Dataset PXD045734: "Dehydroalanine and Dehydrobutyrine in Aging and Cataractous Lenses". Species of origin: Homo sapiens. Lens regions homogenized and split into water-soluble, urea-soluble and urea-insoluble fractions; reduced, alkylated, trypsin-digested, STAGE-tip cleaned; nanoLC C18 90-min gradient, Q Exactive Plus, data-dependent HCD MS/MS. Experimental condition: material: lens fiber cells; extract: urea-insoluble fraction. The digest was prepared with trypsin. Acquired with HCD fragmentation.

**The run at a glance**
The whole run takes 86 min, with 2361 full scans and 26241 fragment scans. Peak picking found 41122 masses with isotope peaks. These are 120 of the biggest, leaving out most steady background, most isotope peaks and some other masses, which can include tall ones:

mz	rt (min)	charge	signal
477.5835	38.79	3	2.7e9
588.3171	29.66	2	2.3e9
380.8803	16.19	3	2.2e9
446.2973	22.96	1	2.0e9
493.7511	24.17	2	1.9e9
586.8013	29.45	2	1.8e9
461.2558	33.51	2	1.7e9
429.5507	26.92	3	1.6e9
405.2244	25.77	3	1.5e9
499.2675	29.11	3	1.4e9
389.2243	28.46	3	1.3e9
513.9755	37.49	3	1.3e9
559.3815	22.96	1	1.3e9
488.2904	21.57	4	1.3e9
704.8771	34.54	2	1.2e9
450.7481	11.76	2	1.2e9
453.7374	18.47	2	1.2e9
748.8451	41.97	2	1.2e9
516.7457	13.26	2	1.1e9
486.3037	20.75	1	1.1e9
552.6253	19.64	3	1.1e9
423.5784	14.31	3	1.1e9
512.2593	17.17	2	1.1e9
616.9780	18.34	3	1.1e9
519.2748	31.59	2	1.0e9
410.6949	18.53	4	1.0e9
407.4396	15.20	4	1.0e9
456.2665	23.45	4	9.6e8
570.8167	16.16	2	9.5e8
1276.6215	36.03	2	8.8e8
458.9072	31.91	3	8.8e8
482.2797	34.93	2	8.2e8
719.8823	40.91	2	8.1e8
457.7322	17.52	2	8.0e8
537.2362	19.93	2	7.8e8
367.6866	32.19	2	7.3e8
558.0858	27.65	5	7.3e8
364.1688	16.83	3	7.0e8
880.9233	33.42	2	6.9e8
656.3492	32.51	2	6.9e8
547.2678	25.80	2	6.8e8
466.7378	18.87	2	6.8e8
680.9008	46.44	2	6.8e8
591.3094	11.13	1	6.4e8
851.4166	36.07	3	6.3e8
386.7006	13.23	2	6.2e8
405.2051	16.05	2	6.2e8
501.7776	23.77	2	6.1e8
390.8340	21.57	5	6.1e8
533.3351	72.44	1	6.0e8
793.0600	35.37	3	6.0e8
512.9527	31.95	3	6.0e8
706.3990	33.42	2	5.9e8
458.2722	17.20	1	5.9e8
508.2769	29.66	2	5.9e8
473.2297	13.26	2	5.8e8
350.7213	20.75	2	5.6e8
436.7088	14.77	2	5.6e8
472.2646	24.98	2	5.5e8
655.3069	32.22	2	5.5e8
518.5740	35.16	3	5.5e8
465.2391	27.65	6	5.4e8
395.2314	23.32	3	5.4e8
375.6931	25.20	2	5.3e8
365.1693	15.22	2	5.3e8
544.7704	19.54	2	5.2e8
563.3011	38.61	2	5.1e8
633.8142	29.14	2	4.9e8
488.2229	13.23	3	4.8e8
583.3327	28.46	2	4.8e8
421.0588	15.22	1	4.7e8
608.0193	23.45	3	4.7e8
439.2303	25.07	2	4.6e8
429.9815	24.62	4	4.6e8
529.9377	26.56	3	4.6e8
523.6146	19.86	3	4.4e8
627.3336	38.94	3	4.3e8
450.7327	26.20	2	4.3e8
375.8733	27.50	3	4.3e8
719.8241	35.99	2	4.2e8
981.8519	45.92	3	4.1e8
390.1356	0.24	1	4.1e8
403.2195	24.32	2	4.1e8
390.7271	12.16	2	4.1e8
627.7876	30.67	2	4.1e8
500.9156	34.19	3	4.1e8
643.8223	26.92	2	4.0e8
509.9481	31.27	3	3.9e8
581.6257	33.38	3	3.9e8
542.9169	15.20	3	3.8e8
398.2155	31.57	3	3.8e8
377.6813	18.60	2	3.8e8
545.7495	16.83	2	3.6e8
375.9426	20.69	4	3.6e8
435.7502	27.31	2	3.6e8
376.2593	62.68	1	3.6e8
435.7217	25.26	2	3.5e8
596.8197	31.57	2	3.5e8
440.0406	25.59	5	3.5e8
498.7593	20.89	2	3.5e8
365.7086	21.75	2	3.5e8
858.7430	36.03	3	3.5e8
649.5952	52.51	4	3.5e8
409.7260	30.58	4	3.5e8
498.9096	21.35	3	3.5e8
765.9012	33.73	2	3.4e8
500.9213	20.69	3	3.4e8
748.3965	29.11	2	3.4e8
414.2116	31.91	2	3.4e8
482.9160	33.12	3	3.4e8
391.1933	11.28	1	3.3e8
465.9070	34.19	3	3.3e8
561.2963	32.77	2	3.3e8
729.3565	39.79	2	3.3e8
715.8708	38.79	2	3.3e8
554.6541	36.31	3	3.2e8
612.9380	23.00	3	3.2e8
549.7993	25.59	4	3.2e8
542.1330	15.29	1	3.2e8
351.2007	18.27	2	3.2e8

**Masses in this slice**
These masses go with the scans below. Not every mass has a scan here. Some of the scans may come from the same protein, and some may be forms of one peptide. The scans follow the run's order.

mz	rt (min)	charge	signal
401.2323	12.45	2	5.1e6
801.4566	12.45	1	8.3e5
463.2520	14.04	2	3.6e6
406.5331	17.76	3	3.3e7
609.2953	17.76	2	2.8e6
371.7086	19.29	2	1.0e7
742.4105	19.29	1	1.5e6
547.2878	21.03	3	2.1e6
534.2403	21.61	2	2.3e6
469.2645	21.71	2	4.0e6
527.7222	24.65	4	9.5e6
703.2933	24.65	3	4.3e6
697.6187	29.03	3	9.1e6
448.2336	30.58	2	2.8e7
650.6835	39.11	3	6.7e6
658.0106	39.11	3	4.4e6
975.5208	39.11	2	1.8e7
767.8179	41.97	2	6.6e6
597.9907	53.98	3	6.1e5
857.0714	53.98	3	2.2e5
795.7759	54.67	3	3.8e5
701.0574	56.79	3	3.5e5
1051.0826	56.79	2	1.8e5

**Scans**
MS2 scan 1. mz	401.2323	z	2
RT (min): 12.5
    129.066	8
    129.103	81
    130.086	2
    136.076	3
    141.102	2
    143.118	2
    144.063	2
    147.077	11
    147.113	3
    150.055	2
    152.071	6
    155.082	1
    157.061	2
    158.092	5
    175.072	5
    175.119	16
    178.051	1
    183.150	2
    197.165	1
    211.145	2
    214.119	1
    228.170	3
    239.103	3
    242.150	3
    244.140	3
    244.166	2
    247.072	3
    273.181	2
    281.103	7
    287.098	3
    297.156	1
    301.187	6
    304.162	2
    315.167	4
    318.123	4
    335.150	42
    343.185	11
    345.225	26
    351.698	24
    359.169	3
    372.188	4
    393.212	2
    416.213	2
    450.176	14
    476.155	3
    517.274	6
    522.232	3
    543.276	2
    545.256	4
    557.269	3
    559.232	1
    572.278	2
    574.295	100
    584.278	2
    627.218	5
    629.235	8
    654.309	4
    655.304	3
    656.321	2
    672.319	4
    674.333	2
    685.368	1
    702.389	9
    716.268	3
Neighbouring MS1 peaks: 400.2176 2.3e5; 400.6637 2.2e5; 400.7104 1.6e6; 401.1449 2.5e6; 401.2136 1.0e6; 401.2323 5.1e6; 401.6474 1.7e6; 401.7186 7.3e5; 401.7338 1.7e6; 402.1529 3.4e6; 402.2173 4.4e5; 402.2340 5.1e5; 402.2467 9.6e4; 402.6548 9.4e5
Proposed peptides: {"VKGGDGIR": "98%"}
Assigned peaks: 175.12 -> y1; 345.23 -> y3; 517.27 -> y5; 574.30 -> y6; 702.39 -> y7; 351.70 -> y7++; 228.17 -> b2; 158.09 -> y1-NH3; 557.27 -> y6-NH3; 685.37 -> y7-NH3; 343.19 -> y7-NH3++; 211.15 -> b2-NH3; 287.10 -> GGDG internal

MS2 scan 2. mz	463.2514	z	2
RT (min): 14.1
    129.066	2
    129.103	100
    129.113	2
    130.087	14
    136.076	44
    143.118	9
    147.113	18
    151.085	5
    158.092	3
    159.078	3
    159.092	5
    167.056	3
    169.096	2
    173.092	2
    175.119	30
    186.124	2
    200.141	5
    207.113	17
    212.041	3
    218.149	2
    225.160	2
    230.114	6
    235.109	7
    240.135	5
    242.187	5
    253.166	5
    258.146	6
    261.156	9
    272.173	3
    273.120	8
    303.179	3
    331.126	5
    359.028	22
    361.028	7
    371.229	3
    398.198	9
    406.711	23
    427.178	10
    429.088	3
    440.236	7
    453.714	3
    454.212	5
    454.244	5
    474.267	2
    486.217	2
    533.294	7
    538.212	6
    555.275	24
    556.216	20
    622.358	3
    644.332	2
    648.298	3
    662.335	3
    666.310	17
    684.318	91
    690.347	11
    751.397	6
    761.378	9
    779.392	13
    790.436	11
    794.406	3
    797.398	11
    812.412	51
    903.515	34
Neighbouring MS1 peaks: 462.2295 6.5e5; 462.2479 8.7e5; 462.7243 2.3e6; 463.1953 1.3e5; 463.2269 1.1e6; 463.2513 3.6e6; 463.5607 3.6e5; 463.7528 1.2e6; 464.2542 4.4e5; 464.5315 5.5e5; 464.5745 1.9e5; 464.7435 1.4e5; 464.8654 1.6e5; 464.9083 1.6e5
Proposed peptides: unassigned

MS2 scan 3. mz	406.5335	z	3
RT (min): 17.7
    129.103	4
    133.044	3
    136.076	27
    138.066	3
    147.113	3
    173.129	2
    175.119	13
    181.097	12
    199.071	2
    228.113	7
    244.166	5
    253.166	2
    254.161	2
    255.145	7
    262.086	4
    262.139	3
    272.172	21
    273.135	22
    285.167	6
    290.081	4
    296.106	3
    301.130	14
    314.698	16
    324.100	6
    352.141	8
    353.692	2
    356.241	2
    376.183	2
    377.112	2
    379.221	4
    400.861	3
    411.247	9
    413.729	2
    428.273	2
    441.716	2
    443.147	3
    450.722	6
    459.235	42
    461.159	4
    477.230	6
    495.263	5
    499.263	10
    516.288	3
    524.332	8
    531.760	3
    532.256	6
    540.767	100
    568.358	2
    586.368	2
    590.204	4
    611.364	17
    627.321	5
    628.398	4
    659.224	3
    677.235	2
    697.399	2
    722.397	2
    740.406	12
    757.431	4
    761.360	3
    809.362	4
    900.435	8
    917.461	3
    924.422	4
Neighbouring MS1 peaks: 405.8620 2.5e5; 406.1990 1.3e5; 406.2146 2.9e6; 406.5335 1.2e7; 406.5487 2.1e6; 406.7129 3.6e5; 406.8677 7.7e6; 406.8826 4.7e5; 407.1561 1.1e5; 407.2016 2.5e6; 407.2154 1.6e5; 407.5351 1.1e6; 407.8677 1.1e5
Proposed peptides: {"HYC[Carbamidomethyl]ESLRPR": "99%"}
Assigned peaks: 175.12 -> y1; 272.17 -> y2; 428.27 -> y3; 314.70 -> y5++; 757.43 -> y6; 379.22 -> y6++; 917.46 -> y7; 459.24 -> y7++; 540.77 -> y8++; 301.13 -> b2; 461.16 -> b3; 590.20 -> b4; 677.24 -> b5; 254.16 -> y2-H2O; 255.15 -> y2-NH3; 411.25 -> y3-NH3; 524.33 -> y4-NH3; 611.36 -> y5-NH3; 740.41 -> y6-NH3; 900.44 -> y7-NH3; 450.72 -> y7-NH3++; 531.76 -> y8-H2O++; 532.26 -> y8-NH3++; 443.15 -> b3-H2O; 659.22 -> b5-H2O; 273.14 -> a2; 400.86 -> p-NH3+++; 262.09 -> C[Carbamidomethyl]E-CO internal; 290.08 -> C[Carbamidomethyl]E internal; 296.11 -> YC[Carbamidomethyl]-CO internal; 324.10 -> YC[Carbamidomethyl] internal; 377.11 -> C[Carbamidomethyl]ES internal; 133.04 -> C(cam) immonium; 136.08 -> Y immonium
Probable co-eluting peptide: RQVDQLTNDK/3 at m/z 406.21, with 147.11 -> y1; 262.14 -> y2; 285.17 -> b2; 376.18 -> y3; 477.23 -> y4; 499.26 -> b4; 627.32 -> b5

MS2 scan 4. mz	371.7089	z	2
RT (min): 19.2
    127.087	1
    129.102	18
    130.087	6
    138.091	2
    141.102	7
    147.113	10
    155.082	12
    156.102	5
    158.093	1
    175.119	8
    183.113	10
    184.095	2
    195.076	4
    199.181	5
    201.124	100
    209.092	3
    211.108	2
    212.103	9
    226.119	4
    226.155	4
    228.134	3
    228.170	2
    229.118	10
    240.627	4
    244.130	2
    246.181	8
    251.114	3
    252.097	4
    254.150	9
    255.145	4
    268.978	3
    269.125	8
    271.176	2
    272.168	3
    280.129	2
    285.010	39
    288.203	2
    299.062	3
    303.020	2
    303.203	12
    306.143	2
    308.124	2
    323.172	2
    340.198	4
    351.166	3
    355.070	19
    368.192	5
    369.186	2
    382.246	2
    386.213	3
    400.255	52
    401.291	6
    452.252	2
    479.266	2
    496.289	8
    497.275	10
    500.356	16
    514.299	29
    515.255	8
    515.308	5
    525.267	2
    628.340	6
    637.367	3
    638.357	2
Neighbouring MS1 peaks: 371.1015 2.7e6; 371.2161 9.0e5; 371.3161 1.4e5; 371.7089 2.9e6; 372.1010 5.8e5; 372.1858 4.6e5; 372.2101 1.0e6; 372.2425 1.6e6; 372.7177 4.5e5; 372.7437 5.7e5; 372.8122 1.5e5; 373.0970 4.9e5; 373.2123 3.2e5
Proposed peptides: {"DLNPGVK": "99%"}
Assigned peaks: 147.11 -> y1; 246.18 -> y2; 303.20 -> y3; 400.26 -> y4; 514.30 -> y5; 229.12 -> b2; 129.10 -> y1-H2O; 130.09 -> y1-NH3; 228.17 -> y2-H2O; 382.25 -> y4-H2O; 497.28 -> y5-NH3; 211.11 -> b2-H2O; 201.12 -> a2; 127.09 -> PG-CO internal; 155.08 -> PG internal; 212.10 -> NP internal; 228.13 -> LN internal; 254.15 -> PGV internal; 269.13 -> NPG internal; 368.19 -> NPGV internal

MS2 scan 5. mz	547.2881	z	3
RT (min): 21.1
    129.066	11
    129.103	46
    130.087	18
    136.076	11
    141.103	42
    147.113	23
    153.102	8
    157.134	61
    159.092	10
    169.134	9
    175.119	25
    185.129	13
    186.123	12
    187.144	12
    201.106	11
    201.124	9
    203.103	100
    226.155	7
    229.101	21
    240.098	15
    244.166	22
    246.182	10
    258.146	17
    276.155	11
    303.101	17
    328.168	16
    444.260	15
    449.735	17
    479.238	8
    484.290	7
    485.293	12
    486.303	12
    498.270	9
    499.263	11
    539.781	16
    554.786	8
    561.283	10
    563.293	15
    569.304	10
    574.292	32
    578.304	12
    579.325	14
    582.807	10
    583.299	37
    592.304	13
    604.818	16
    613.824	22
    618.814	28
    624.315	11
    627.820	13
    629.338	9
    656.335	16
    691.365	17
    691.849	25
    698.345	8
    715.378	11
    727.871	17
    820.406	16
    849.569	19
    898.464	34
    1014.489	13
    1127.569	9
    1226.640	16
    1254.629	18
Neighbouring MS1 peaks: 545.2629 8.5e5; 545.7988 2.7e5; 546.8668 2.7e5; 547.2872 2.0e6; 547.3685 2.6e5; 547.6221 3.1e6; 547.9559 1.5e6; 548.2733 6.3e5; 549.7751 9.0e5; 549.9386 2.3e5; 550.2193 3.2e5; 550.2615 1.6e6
Proposed peptides: {"[Carbamidomethyl]-KPMVLGHEASGTVEK": "70%", "K[Carbamidomethyl]PMVLGHEASGTVEK": "15%"}
Positional isomers that this scan does not fully resolve.
Assigned peaks, taking the likeliest candidate: 147.11 -> y1; 276.16 -> y2; 691.37 -> y7; 820.41 -> y8; 479.24 -> y9++; 1014.49 -> y10; 1127.57 -> y11; 1226.64 -> y12; 613.82 -> y12++; 727.87 -> y14++; 186.12 -> b1; 129.10 -> y1-H2O; 130.09 -> y1-NH3; 258.15 -> y2-H2O; 604.82 -> y12-H2O++; 624.32 -> b12-H2O++; 328.17 -> PMV internal

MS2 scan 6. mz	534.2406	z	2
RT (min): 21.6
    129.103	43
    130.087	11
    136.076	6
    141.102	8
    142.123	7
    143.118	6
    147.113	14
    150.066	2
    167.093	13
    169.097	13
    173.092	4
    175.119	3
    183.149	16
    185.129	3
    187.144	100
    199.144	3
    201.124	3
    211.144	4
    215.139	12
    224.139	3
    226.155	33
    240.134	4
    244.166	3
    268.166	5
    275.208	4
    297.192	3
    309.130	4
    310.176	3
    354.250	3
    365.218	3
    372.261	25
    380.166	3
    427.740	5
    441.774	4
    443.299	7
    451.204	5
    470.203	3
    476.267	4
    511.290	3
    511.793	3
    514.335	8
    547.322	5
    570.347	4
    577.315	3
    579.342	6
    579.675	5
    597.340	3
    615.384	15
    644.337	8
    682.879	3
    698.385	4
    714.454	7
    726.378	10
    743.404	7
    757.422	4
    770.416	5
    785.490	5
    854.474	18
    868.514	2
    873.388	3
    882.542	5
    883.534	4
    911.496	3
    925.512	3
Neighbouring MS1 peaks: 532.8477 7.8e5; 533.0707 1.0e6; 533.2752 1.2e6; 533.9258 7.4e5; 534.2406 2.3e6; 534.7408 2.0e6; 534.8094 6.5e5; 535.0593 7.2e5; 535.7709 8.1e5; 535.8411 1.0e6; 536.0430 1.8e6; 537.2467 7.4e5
Proposed peptides: {"[Carbamidomethyl]-HNAAFC[Carbamidomethyl]YK": "35%", "other": "65%"}
Assigned peaks: 147.11 -> y1; 310.18 -> y2; 470.20 -> y3; 873.39 -> y7; 309.13 -> b2; 380.17 -> b3; 451.20 -> b4; 129.10 -> y1-H2O; 130.09 -> y1-NH3; 167.09 -> a1; 136.08 -> Y immonium

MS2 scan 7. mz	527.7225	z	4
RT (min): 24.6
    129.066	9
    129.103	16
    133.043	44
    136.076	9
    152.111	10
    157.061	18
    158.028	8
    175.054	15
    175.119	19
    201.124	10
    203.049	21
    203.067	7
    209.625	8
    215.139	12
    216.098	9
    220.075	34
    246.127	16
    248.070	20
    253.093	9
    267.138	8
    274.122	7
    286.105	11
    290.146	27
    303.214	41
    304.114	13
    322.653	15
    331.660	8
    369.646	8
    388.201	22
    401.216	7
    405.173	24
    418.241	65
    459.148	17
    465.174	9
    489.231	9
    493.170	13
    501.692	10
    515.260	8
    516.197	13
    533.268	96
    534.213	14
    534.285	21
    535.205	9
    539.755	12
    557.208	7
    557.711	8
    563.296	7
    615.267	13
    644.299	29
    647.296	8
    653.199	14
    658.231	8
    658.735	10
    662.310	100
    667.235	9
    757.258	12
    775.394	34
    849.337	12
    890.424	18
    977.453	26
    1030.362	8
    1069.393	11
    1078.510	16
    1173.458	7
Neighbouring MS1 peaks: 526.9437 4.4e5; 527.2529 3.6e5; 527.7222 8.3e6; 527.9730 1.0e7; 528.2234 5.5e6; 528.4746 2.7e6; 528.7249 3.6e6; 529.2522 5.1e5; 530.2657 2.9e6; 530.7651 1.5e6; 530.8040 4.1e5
Proposed peptides: {"C[Carbamidomethyl]SQEDHC[Carbamidomethyl]LTSDLEDDRK": "99%"}
Assigned peaks: 303.21 -> y2; 152.11 -> y2++; 418.24 -> y3; 209.63 -> y3++; 533.27 -> y4; 267.14 -> y4++; 662.31 -> y5; 331.66 -> y5++; 775.39 -> y6; 388.20 -> y6++; 890.42 -> y7; 977.45 -> y8; 489.23 -> y8++; 1078.51 -> y9; 539.76 -> y9++; 248.07 -> b2; 757.26 -> b6; 459.15 -> b7++; 129.10 -> y1-H2O; 401.22 -> y3-NH3; 515.26 -> y4-H2O; 644.30 -> y5-H2O; 322.65 -> y5-H2O++; 557.21 -> b9-H2O++; 658.74 -> b11-NH3++; 133.04 -> a1; 220.08 -> a2; 203.07 -> SD internal; 215.14 -> LT internal; 216.10 -> SQ internal; 246.13 -> C[Carbamidomethyl]L-CO internal; 253.09 -> DH internal; 274.12 -> C[Carbamidomethyl]L internal; 286.11 -> TSD-H2O internal; 304.11 -> TSD internal; 557.71 -> b9-H2O++ M+1

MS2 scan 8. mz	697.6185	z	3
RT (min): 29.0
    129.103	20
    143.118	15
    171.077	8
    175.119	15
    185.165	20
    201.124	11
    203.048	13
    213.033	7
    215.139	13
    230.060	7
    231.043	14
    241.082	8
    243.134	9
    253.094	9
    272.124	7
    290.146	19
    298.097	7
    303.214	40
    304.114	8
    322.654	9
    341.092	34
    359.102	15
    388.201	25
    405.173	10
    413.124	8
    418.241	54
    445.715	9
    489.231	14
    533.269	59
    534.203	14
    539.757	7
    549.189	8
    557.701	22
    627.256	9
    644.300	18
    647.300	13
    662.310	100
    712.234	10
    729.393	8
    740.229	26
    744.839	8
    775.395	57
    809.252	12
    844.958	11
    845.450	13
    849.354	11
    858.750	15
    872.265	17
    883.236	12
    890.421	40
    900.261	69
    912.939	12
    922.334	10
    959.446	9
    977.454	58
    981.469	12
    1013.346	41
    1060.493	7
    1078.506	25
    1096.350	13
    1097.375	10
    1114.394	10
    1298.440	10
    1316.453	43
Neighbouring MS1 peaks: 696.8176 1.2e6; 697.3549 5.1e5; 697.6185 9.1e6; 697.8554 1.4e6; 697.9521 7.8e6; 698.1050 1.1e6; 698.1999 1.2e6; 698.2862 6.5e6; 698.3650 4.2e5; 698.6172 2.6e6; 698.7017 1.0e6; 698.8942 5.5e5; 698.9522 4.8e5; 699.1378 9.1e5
Against scan 7, the neutral mass is about 17.03 Da lighter. The peaks in common include that scan's y5, y6, y6++, y7, y8, y8++, y9 and y9++. Moved by the same mass: scan 7's b2 to 231.04, b6 to 740.23.
Proposed peptides: {"C[Pyro-carbamidomethyl]SQEDHC[Carbamidomethyl]LTSDLEDDRK": "75%", "other": "25%"}
Assigned peaks: 303.21 -> y2; 418.24 -> y3; 533.27 -> y4; 662.31 -> y5; 775.40 -> y6; 388.20 -> y6++; 890.42 -> y7; 445.72 -> y7++; 977.45 -> y8; 489.23 -> y8++; 1078.51 -> y9; 539.76 -> y9++; 744.84 -> y12++; 231.04 -> b2; 359.10 -> b3; 740.23 -> b6; 900.26 -> b7; 1013.35 -> b8; 1114.39 -> b9; 557.70 -> b9++; 1316.45 -> b11; 129.10 -> y1-H2O; 644.30 -> y5-H2O; 322.65 -> y5-H2O++; 959.45 -> y8-H2O; 1060.49 -> y9-H2O; 213.03 -> b2-H2O; 341.09 -> b3-H2O; 883.24 -> b7-NH3; 1097.38 -> b9-NH3; 549.19 -> b9-NH3++; 1298.44 -> b11-H2O; 203.05 -> a2; 712.23 -> a6; 872.27 -> a7; 215.14 -> LT internal; 243.13 -> LE internal; 253.09 -> DH internal; 298.10 -> HC[Carbamidomethyl] internal; 304.11 -> TSD internal; 413.12 -> DHC[Carbamidomethyl] internal

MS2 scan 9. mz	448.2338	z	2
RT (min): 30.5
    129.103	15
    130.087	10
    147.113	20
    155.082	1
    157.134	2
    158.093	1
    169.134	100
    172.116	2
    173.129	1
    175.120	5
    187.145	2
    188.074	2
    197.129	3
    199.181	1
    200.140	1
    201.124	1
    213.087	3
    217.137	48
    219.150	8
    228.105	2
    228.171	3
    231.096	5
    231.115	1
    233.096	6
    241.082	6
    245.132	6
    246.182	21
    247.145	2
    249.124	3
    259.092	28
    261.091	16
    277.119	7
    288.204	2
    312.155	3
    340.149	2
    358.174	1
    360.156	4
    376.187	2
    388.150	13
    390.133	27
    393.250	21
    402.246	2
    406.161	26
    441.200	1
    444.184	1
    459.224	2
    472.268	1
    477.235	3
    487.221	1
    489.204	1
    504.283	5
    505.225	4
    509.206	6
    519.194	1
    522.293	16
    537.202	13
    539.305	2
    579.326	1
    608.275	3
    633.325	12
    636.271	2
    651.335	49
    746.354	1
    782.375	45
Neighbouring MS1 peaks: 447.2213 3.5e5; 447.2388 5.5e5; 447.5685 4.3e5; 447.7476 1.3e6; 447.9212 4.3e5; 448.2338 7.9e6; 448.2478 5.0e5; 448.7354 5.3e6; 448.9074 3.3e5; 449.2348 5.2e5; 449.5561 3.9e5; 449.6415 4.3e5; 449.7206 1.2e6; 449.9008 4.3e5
Proposed peptides: {"LMEEFVK": "99%"}
Assigned peaks: 147.11 -> y1; 246.18 -> y2; 393.25 -> y3; 522.29 -> y4; 651.34 -> y5; 782.38 -> y6; 245.13 -> b2; 129.10 -> y1-H2O; 130.09 -> y1-NH3; 228.17 -> y2-H2O; 504.28 -> y4-H2O; 633.33 -> y5-H2O; 217.14 -> a2; 219.15 -> FV-CO internal; 231.10 -> EE-CO internal; 233.10 -> ME-CO internal; 241.08 -> EE-H2O internal; 247.15 -> FV internal; 249.12 -> EF-CO internal; 259.09 -> EE internal; 261.09 -> ME internal; 277.12 -> EF internal; 358.17 -> EFV-H2O internal; 376.19 -> EFV internal; 388.15 -> EEF-H2O internal; 390.13 -> MEE internal; 406.16 -> EEF internal; 537.20 -> MEEF internal

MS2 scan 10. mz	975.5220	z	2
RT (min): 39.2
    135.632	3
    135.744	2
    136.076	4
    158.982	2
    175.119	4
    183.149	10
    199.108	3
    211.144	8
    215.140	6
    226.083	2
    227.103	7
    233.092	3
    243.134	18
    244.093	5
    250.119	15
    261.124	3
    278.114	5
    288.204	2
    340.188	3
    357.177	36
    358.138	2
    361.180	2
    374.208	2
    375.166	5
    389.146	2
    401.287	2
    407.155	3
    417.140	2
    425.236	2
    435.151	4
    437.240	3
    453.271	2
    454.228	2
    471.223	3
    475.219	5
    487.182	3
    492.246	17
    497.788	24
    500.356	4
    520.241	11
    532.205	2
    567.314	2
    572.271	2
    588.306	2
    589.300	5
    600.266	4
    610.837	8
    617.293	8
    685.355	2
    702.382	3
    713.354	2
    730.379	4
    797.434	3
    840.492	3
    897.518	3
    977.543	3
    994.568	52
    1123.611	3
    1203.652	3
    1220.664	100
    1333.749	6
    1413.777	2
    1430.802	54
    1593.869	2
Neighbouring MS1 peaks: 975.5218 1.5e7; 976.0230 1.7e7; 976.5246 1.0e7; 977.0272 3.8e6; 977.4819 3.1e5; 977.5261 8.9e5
Proposed peptides: {"LENYPIPEPGPNEVLLR": "99%"}
Assigned peaks: 175.12 -> y1; 288.20 -> y2; 401.29 -> y3; 500.36 -> y4; 840.49 -> y7; 897.52 -> y8; 994.57 -> y9; 497.79 -> y9++; 1123.61 -> y10; 1220.66 -> y11; 610.84 -> y11++; 1333.75 -> y12; 1430.80 -> y13; 1593.87 -> y14; 797.43 -> y14++; 243.13 -> b2; 357.18 -> b3; 520.24 -> b4; 617.29 -> b5; 730.38 -> b6; 977.54 -> y9-NH3; 1413.78 -> y13-NH3; 600.27 -> b5-NH3; 713.35 -> b6-NH3; 215.14 -> a2; 492.25 -> a4; 589.30 -> a5; 702.38 -> a6; 183.15 -> PI-CO internal; 199.11 -> PE-CO internal; 211.14 -> PI internal; 226.08 -> EN-H2O internal; 227.10 -> PE internal; 244.09 -> EN internal; 250.12 -> NY-CO internal; 261.12 -> YP internal; 278.11 -> NY internal; 340.19 -> IPE internal; 374.21 -> YPI internal; 375.17 -> NYP internal; 389.15 -> ENY-H2O internal; 407.16 -> ENY internal; 437.24 -> PIPE internal; 136.08 -> Y immonium

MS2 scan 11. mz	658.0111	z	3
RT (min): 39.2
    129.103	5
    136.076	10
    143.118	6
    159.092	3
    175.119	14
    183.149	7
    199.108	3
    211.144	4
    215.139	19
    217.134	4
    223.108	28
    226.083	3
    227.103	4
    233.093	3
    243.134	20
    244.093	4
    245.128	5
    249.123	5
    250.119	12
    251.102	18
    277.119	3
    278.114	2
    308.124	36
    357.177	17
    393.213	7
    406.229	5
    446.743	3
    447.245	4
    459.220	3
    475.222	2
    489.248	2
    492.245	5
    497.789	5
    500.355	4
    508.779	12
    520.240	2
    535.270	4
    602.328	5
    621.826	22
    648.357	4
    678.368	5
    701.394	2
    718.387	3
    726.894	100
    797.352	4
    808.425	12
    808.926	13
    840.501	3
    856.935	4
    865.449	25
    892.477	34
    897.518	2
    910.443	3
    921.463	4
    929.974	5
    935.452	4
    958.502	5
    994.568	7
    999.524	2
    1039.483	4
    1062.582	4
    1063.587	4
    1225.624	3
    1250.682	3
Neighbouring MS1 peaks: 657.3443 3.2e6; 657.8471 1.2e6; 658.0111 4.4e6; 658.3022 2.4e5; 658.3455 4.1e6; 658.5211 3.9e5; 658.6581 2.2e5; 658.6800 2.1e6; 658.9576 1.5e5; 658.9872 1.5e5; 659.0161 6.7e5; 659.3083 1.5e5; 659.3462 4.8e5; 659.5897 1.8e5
Compared with scan 10, the neutral mass is about 21.98 Da heavier. Shared peaks include scan 10's b3, b4, y1, y4, y7, y8, y9 and y9++. Shifted by that mass, divided by the ion's charge: that scan's y11++ to 621.83, y14++ to 808.43.
Proposed peptides: {"LENYPIPEPGPNEVLLR with a sodium ion in place of a proton (+21.982 Da); the site is not settled": "90%"}
Assigned peaks: 175.12 -> y1; 500.36 -> y4; 840.50 -> y7; 897.52 -> y8; 994.57 -> y9; 497.79 -> y9++; 621.83 -> y11++; 678.37 -> y12++; 726.89 -> y13++; 808.43 -> y14++; 865.45 -> y15++; 929.97 -> y16++; 243.13 -> b2; 357.18 -> b3; 520.24 -> b4; 1225.62 -> y11-NH3; 718.39 -> y13-NH3++; 856.94 -> y15-NH3++; 921.46 -> y16-NH3++; 215.14 -> a2; 492.25 -> a4; 183.15 -> PI-CO internal; 211.14 -> PI internal; 226.08 -> EN-H2O internal; 244.09 -> EN internal; 250.12 -> NY-CO internal; 278.11 -> NY internal; 459.22 -> PIPE[Cation:Na] internal; 136.08 -> Y immonium; 808.93 -> y14++ M+1

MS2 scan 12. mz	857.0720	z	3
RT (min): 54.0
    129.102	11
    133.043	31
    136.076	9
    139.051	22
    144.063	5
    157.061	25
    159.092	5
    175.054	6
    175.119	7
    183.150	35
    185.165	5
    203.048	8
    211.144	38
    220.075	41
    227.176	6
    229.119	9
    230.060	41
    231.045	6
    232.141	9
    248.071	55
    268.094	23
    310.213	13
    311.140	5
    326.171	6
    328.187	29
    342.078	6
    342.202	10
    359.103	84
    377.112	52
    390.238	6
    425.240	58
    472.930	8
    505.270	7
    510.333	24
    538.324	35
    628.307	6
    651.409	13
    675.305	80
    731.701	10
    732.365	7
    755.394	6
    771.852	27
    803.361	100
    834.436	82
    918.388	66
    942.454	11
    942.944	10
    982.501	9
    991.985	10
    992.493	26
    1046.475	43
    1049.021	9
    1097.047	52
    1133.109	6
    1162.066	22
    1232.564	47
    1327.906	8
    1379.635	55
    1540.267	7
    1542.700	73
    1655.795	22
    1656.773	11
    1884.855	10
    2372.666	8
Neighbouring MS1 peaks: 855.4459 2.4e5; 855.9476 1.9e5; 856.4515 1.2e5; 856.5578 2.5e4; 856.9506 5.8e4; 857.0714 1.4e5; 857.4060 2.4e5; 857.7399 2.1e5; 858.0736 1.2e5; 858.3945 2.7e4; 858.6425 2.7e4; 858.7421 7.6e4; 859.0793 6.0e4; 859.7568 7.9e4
Proposed peptides: {"C[Carbamidomethyl]SEPLVDLIYFWKDGAPWC[Carbamidomethyl]GR": "99%"}
Assigned peaks: 175.12 -> y1; 232.14 -> y2; 675.31 -> y5; 803.36 -> y7; 918.39 -> y8; 1046.48 -> y9; 1232.56 -> y10; 1379.64 -> y11; 1542.70 -> y12; 771.85 -> y12++; 1655.80 -> y13; 942.45 -> y15++; 991.99 -> y16++; 1097.05 -> y18++; 731.70 -> y18+++; 248.07 -> b2; 377.11 -> b3; 230.06 -> b2-H2O; 359.10 -> b3-H2O; 133.04 -> a1; 220.08 -> a2; 183.15 -> PL-CO internal; 211.14 -> PL internal; 227.18 -> LI internal; 229.12 -> DL internal; 310.21 -> PLV internal; 311.14 -> YF internal; 328.19 -> LVD internal; 342.20 -> DLI internal; 390.24 -> LIY internal; 425.24 -> PLVD internal; 505.27 -> DLIY internal; 538.32 -> PLVDL internal; 651.41 -> PLVDLI internal; 136.08 -> Y immonium; 159.09 -> W immonium

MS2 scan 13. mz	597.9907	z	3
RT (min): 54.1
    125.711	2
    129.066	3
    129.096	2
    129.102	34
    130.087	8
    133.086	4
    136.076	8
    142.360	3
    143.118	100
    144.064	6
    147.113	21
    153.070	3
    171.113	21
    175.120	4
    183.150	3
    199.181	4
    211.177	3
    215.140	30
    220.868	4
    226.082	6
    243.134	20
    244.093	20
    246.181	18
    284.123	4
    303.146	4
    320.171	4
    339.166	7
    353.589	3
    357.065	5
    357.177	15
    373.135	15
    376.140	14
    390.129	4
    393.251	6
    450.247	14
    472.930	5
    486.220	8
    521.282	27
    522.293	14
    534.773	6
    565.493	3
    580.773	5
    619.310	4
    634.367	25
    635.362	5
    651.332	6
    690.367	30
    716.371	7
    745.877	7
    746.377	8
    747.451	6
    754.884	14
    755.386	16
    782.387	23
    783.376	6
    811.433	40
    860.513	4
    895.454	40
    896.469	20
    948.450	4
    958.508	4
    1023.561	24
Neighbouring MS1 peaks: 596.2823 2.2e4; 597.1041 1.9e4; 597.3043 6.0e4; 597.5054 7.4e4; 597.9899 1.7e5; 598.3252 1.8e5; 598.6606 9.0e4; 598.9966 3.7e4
Compared with scan 9, the neutral mass is about 896.50 Da heavier. Shared peaks include that scan's y1, y2, y3, y4, y5 and y6.
Proposed peptides: {"GLLENELKLMEEFVK": "99%"}
Assigned peaks: 147.11 -> y1; 246.18 -> y2; 393.25 -> y3; 522.29 -> y4; 651.33 -> y5; 782.39 -> y6; 895.45 -> y7; 1023.56 -> y8; 690.37 -> y11++; 754.88 -> y12++; 811.43 -> y13++; 171.11 -> b2; 129.10 -> y1-H2O; 130.09 -> y1-NH3; 745.88 -> y12-H2O++; 746.38 -> y12-NH3++; 143.12 -> a2; 215.14 -> LE-CO internal; 226.08 -> EN-H2O internal; 243.13 -> LE internal; 244.09 -> EN internal; 339.17 -> LEN-H2O internal; 357.18 -> LEN internal; 373.14 -> ENE internal; 486.22 -> LENE internal; 755.39 -> y12++ M+1

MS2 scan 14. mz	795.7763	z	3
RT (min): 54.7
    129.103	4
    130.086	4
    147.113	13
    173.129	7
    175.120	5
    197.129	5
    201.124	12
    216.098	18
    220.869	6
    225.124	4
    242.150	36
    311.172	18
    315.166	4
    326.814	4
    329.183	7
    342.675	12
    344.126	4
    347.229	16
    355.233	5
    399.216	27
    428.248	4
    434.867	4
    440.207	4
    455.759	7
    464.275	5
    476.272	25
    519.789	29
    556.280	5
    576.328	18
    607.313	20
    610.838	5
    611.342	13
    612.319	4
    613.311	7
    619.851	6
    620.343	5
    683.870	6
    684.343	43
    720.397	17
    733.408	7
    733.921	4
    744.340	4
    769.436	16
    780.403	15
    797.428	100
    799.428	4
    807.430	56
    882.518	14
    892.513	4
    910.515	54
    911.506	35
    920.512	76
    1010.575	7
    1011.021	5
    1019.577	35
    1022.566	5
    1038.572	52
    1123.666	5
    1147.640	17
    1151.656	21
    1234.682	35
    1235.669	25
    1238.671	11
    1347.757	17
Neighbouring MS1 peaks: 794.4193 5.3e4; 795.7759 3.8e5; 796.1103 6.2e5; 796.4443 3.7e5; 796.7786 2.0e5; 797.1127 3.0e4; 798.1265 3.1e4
Proposed peptides: {"QRAQEALLQLSQVLSLMETVK": "99%"}
Assigned peaks: 147.11 -> y1; 347.23 -> y3; 476.27 -> y4; 607.31 -> y5; 720.40 -> y6; 807.43 -> y7; 920.51 -> y8; 1019.58 -> y9; 1147.64 -> y10; 1234.68 -> y11; 1347.76 -> y12; 613.31 -> b5; 684.34 -> b6; 342.68 -> b6++; 797.43 -> b7; 399.22 -> b7++; 910.52 -> b8; 455.76 -> b8++; 1038.57 -> b9; 519.79 -> b9++; 1151.66 -> b10; 576.33 -> b10++; 619.85 -> b11++; 683.87 -> b12++; 733.41 -> b13++; 129.10 -> y1-H2O; 130.09 -> y1-NH3; 780.40 -> b7-NH3; 610.84 -> b11-H2O++; 769.44 -> a7; 882.52 -> a8; 1010.58 -> a9; 1123.67 -> a10; 173.13 -> LS-CO internal; 201.12 -> LS internal; 216.10 -> SQ internal; 242.15 -> LQ internal; 311.17 -> QLS-H2O internal; 315.17 -> SQV internal; 329.18 -> QLS internal; 355.23 -> LLQ internal; 428.25 -> LSQV internal

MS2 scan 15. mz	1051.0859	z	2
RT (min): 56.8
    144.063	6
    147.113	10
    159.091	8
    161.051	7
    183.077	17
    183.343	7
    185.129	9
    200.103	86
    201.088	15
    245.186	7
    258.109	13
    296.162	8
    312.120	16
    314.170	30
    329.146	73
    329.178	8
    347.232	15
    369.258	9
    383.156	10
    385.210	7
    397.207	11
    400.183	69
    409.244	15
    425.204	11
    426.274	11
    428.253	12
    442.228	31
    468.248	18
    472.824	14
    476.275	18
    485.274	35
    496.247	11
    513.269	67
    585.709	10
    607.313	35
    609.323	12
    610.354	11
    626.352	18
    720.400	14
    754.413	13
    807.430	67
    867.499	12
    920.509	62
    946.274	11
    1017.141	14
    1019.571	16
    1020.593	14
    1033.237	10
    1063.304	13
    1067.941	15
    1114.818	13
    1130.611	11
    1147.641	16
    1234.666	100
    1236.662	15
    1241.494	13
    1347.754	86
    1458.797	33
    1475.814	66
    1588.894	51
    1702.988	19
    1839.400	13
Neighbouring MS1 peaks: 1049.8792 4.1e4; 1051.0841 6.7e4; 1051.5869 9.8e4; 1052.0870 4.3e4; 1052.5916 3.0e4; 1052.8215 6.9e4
Compared with scan 14, the neutral mass is about 284.15 Da lighter. Shared peaks include that scan's y5, y6, y7, y8, y9, y10, y11 and y12. Moved by the same mass: scan 14's b6 to 400.18 (b4 here), b7 to 513.27 (b5 here), b8 to 626.35 (b6 here), b9 to 754.41 (b7 here), b10 to 867.50 (b8 here).
Proposed peptides: {"AQEALLQLSQVLSLMETVK": "99%"}
Assigned peaks: 147.11 -> y1; 347.23 -> y3; 476.28 -> y4; 607.31 -> y5; 720.40 -> y6; 807.43 -> y7; 920.51 -> y8; 1019.57 -> y9; 1147.64 -> y10; 1234.67 -> y11; 1347.75 -> y12; 1475.81 -> y13; 1588.89 -> y14; 200.10 -> b2; 329.15 -> b3; 400.18 -> b4; 513.27 -> b5; 626.35 -> b6; 754.41 -> b7; 867.50 -> b8; 1130.61 -> y10-NH3; 1458.80 -> y13-NH3; 183.08 -> b2-NH3; 312.12 -> b3-NH3; 383.16 -> b4-NH3; 496.25 -> b5-NH3; 609.32 -> b6-NH3; 485.27 -> a5; 185.13 -> AL internal; 201.09 -> EA internal; 258.11 -> QE internal; 296.16 -> EAL-H2O internal; 314.17 -> EAL internal; 426.27 -> ALLQ internal; 428.25 -> LSQV internal; 442.23 -> QEAL internal

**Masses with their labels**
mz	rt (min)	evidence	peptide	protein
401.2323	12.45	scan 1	VKGGDGIR	LMCD1
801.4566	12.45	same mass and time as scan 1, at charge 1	VKGGDGIR	LMCD1
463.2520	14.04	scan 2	unlabelled	-
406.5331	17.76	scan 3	HYC[Carbamidomethyl]ESLRPR	LMCD1
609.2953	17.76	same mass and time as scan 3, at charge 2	HYC[Carbamidomethyl]ESLRPR	LMCD1
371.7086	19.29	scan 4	DLNPGVK	LMCD1
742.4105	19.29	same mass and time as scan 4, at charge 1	DLNPGVK	LMCD1
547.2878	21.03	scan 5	[Carbamidomethyl]-KPMVLGHEASGTVEK (site uncertain)	SORD
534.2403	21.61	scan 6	[Carbamidomethyl]-HNAAFC[Carbamidomethyl]YK (only a guess)	SORD, if the peptide is right
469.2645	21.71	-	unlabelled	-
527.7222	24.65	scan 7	C[Carbamidomethyl]SQEDHC[Carbamidomethyl]LTSDLEDDRK	LMCD1
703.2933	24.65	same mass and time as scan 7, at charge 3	C[Carbamidomethyl]SQEDHC[Carbamidomethyl]LTSDLEDDRK	LMCD1
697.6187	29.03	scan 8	C[Pyro-carbamidomethyl]SQEDHC[Carbamidomethyl]LTSDLEDDRK (uncertain)	LMCD1, if the peptide is right
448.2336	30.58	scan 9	LMEEFVK	LMCD1
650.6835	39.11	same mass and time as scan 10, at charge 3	LENYPIPEPGPNEVLLR	SORD
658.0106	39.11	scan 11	LENYPIPEPGPNEVLLR + a sodium ion in place of a proton (+21.982 Da) (site open)	SORD
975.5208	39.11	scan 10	LENYPIPEPGPNEVLLR	SORD
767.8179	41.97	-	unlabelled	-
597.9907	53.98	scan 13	GLLENELKLMEEFVK	LMCD1
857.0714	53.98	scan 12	C[Carbamidomethyl]SEPLVDLIYFWKDGAPWC[Carbamidomethyl]GR	LMCD1
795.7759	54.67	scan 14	QRAQEALLQLSQVLSLMETVK	PLIN3
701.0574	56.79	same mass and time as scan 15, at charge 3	AQEALLQLSQVLSLMETVK	PLIN3
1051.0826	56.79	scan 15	AQEALLQLSQVLSLMETVK	PLIN3

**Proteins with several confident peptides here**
- Scans 1, 3, 4, 7, 9, 12 and 13: 7 peptides of LIM and cysteine-rich domains protein 1 (LMCD1, Q9NZU5). These scans cover residues 7-13, 52-68, 85-92, 173-187 and 278-307 of its 365 residues. Scan 8 may belong here too.
- Scans 5, 10 and 11: 2 peptides of Sorbitol dehydrogenase (SORD, Q00796). These scans cover residues 22-38 and 64-78 of its 357 residues. Scan 6 may belong here too.
- Scans 14 and 15: 2 peptides of Perilipin-3 (PLIN3, O60664). These scans cover residues 263-283 of its 434 residues.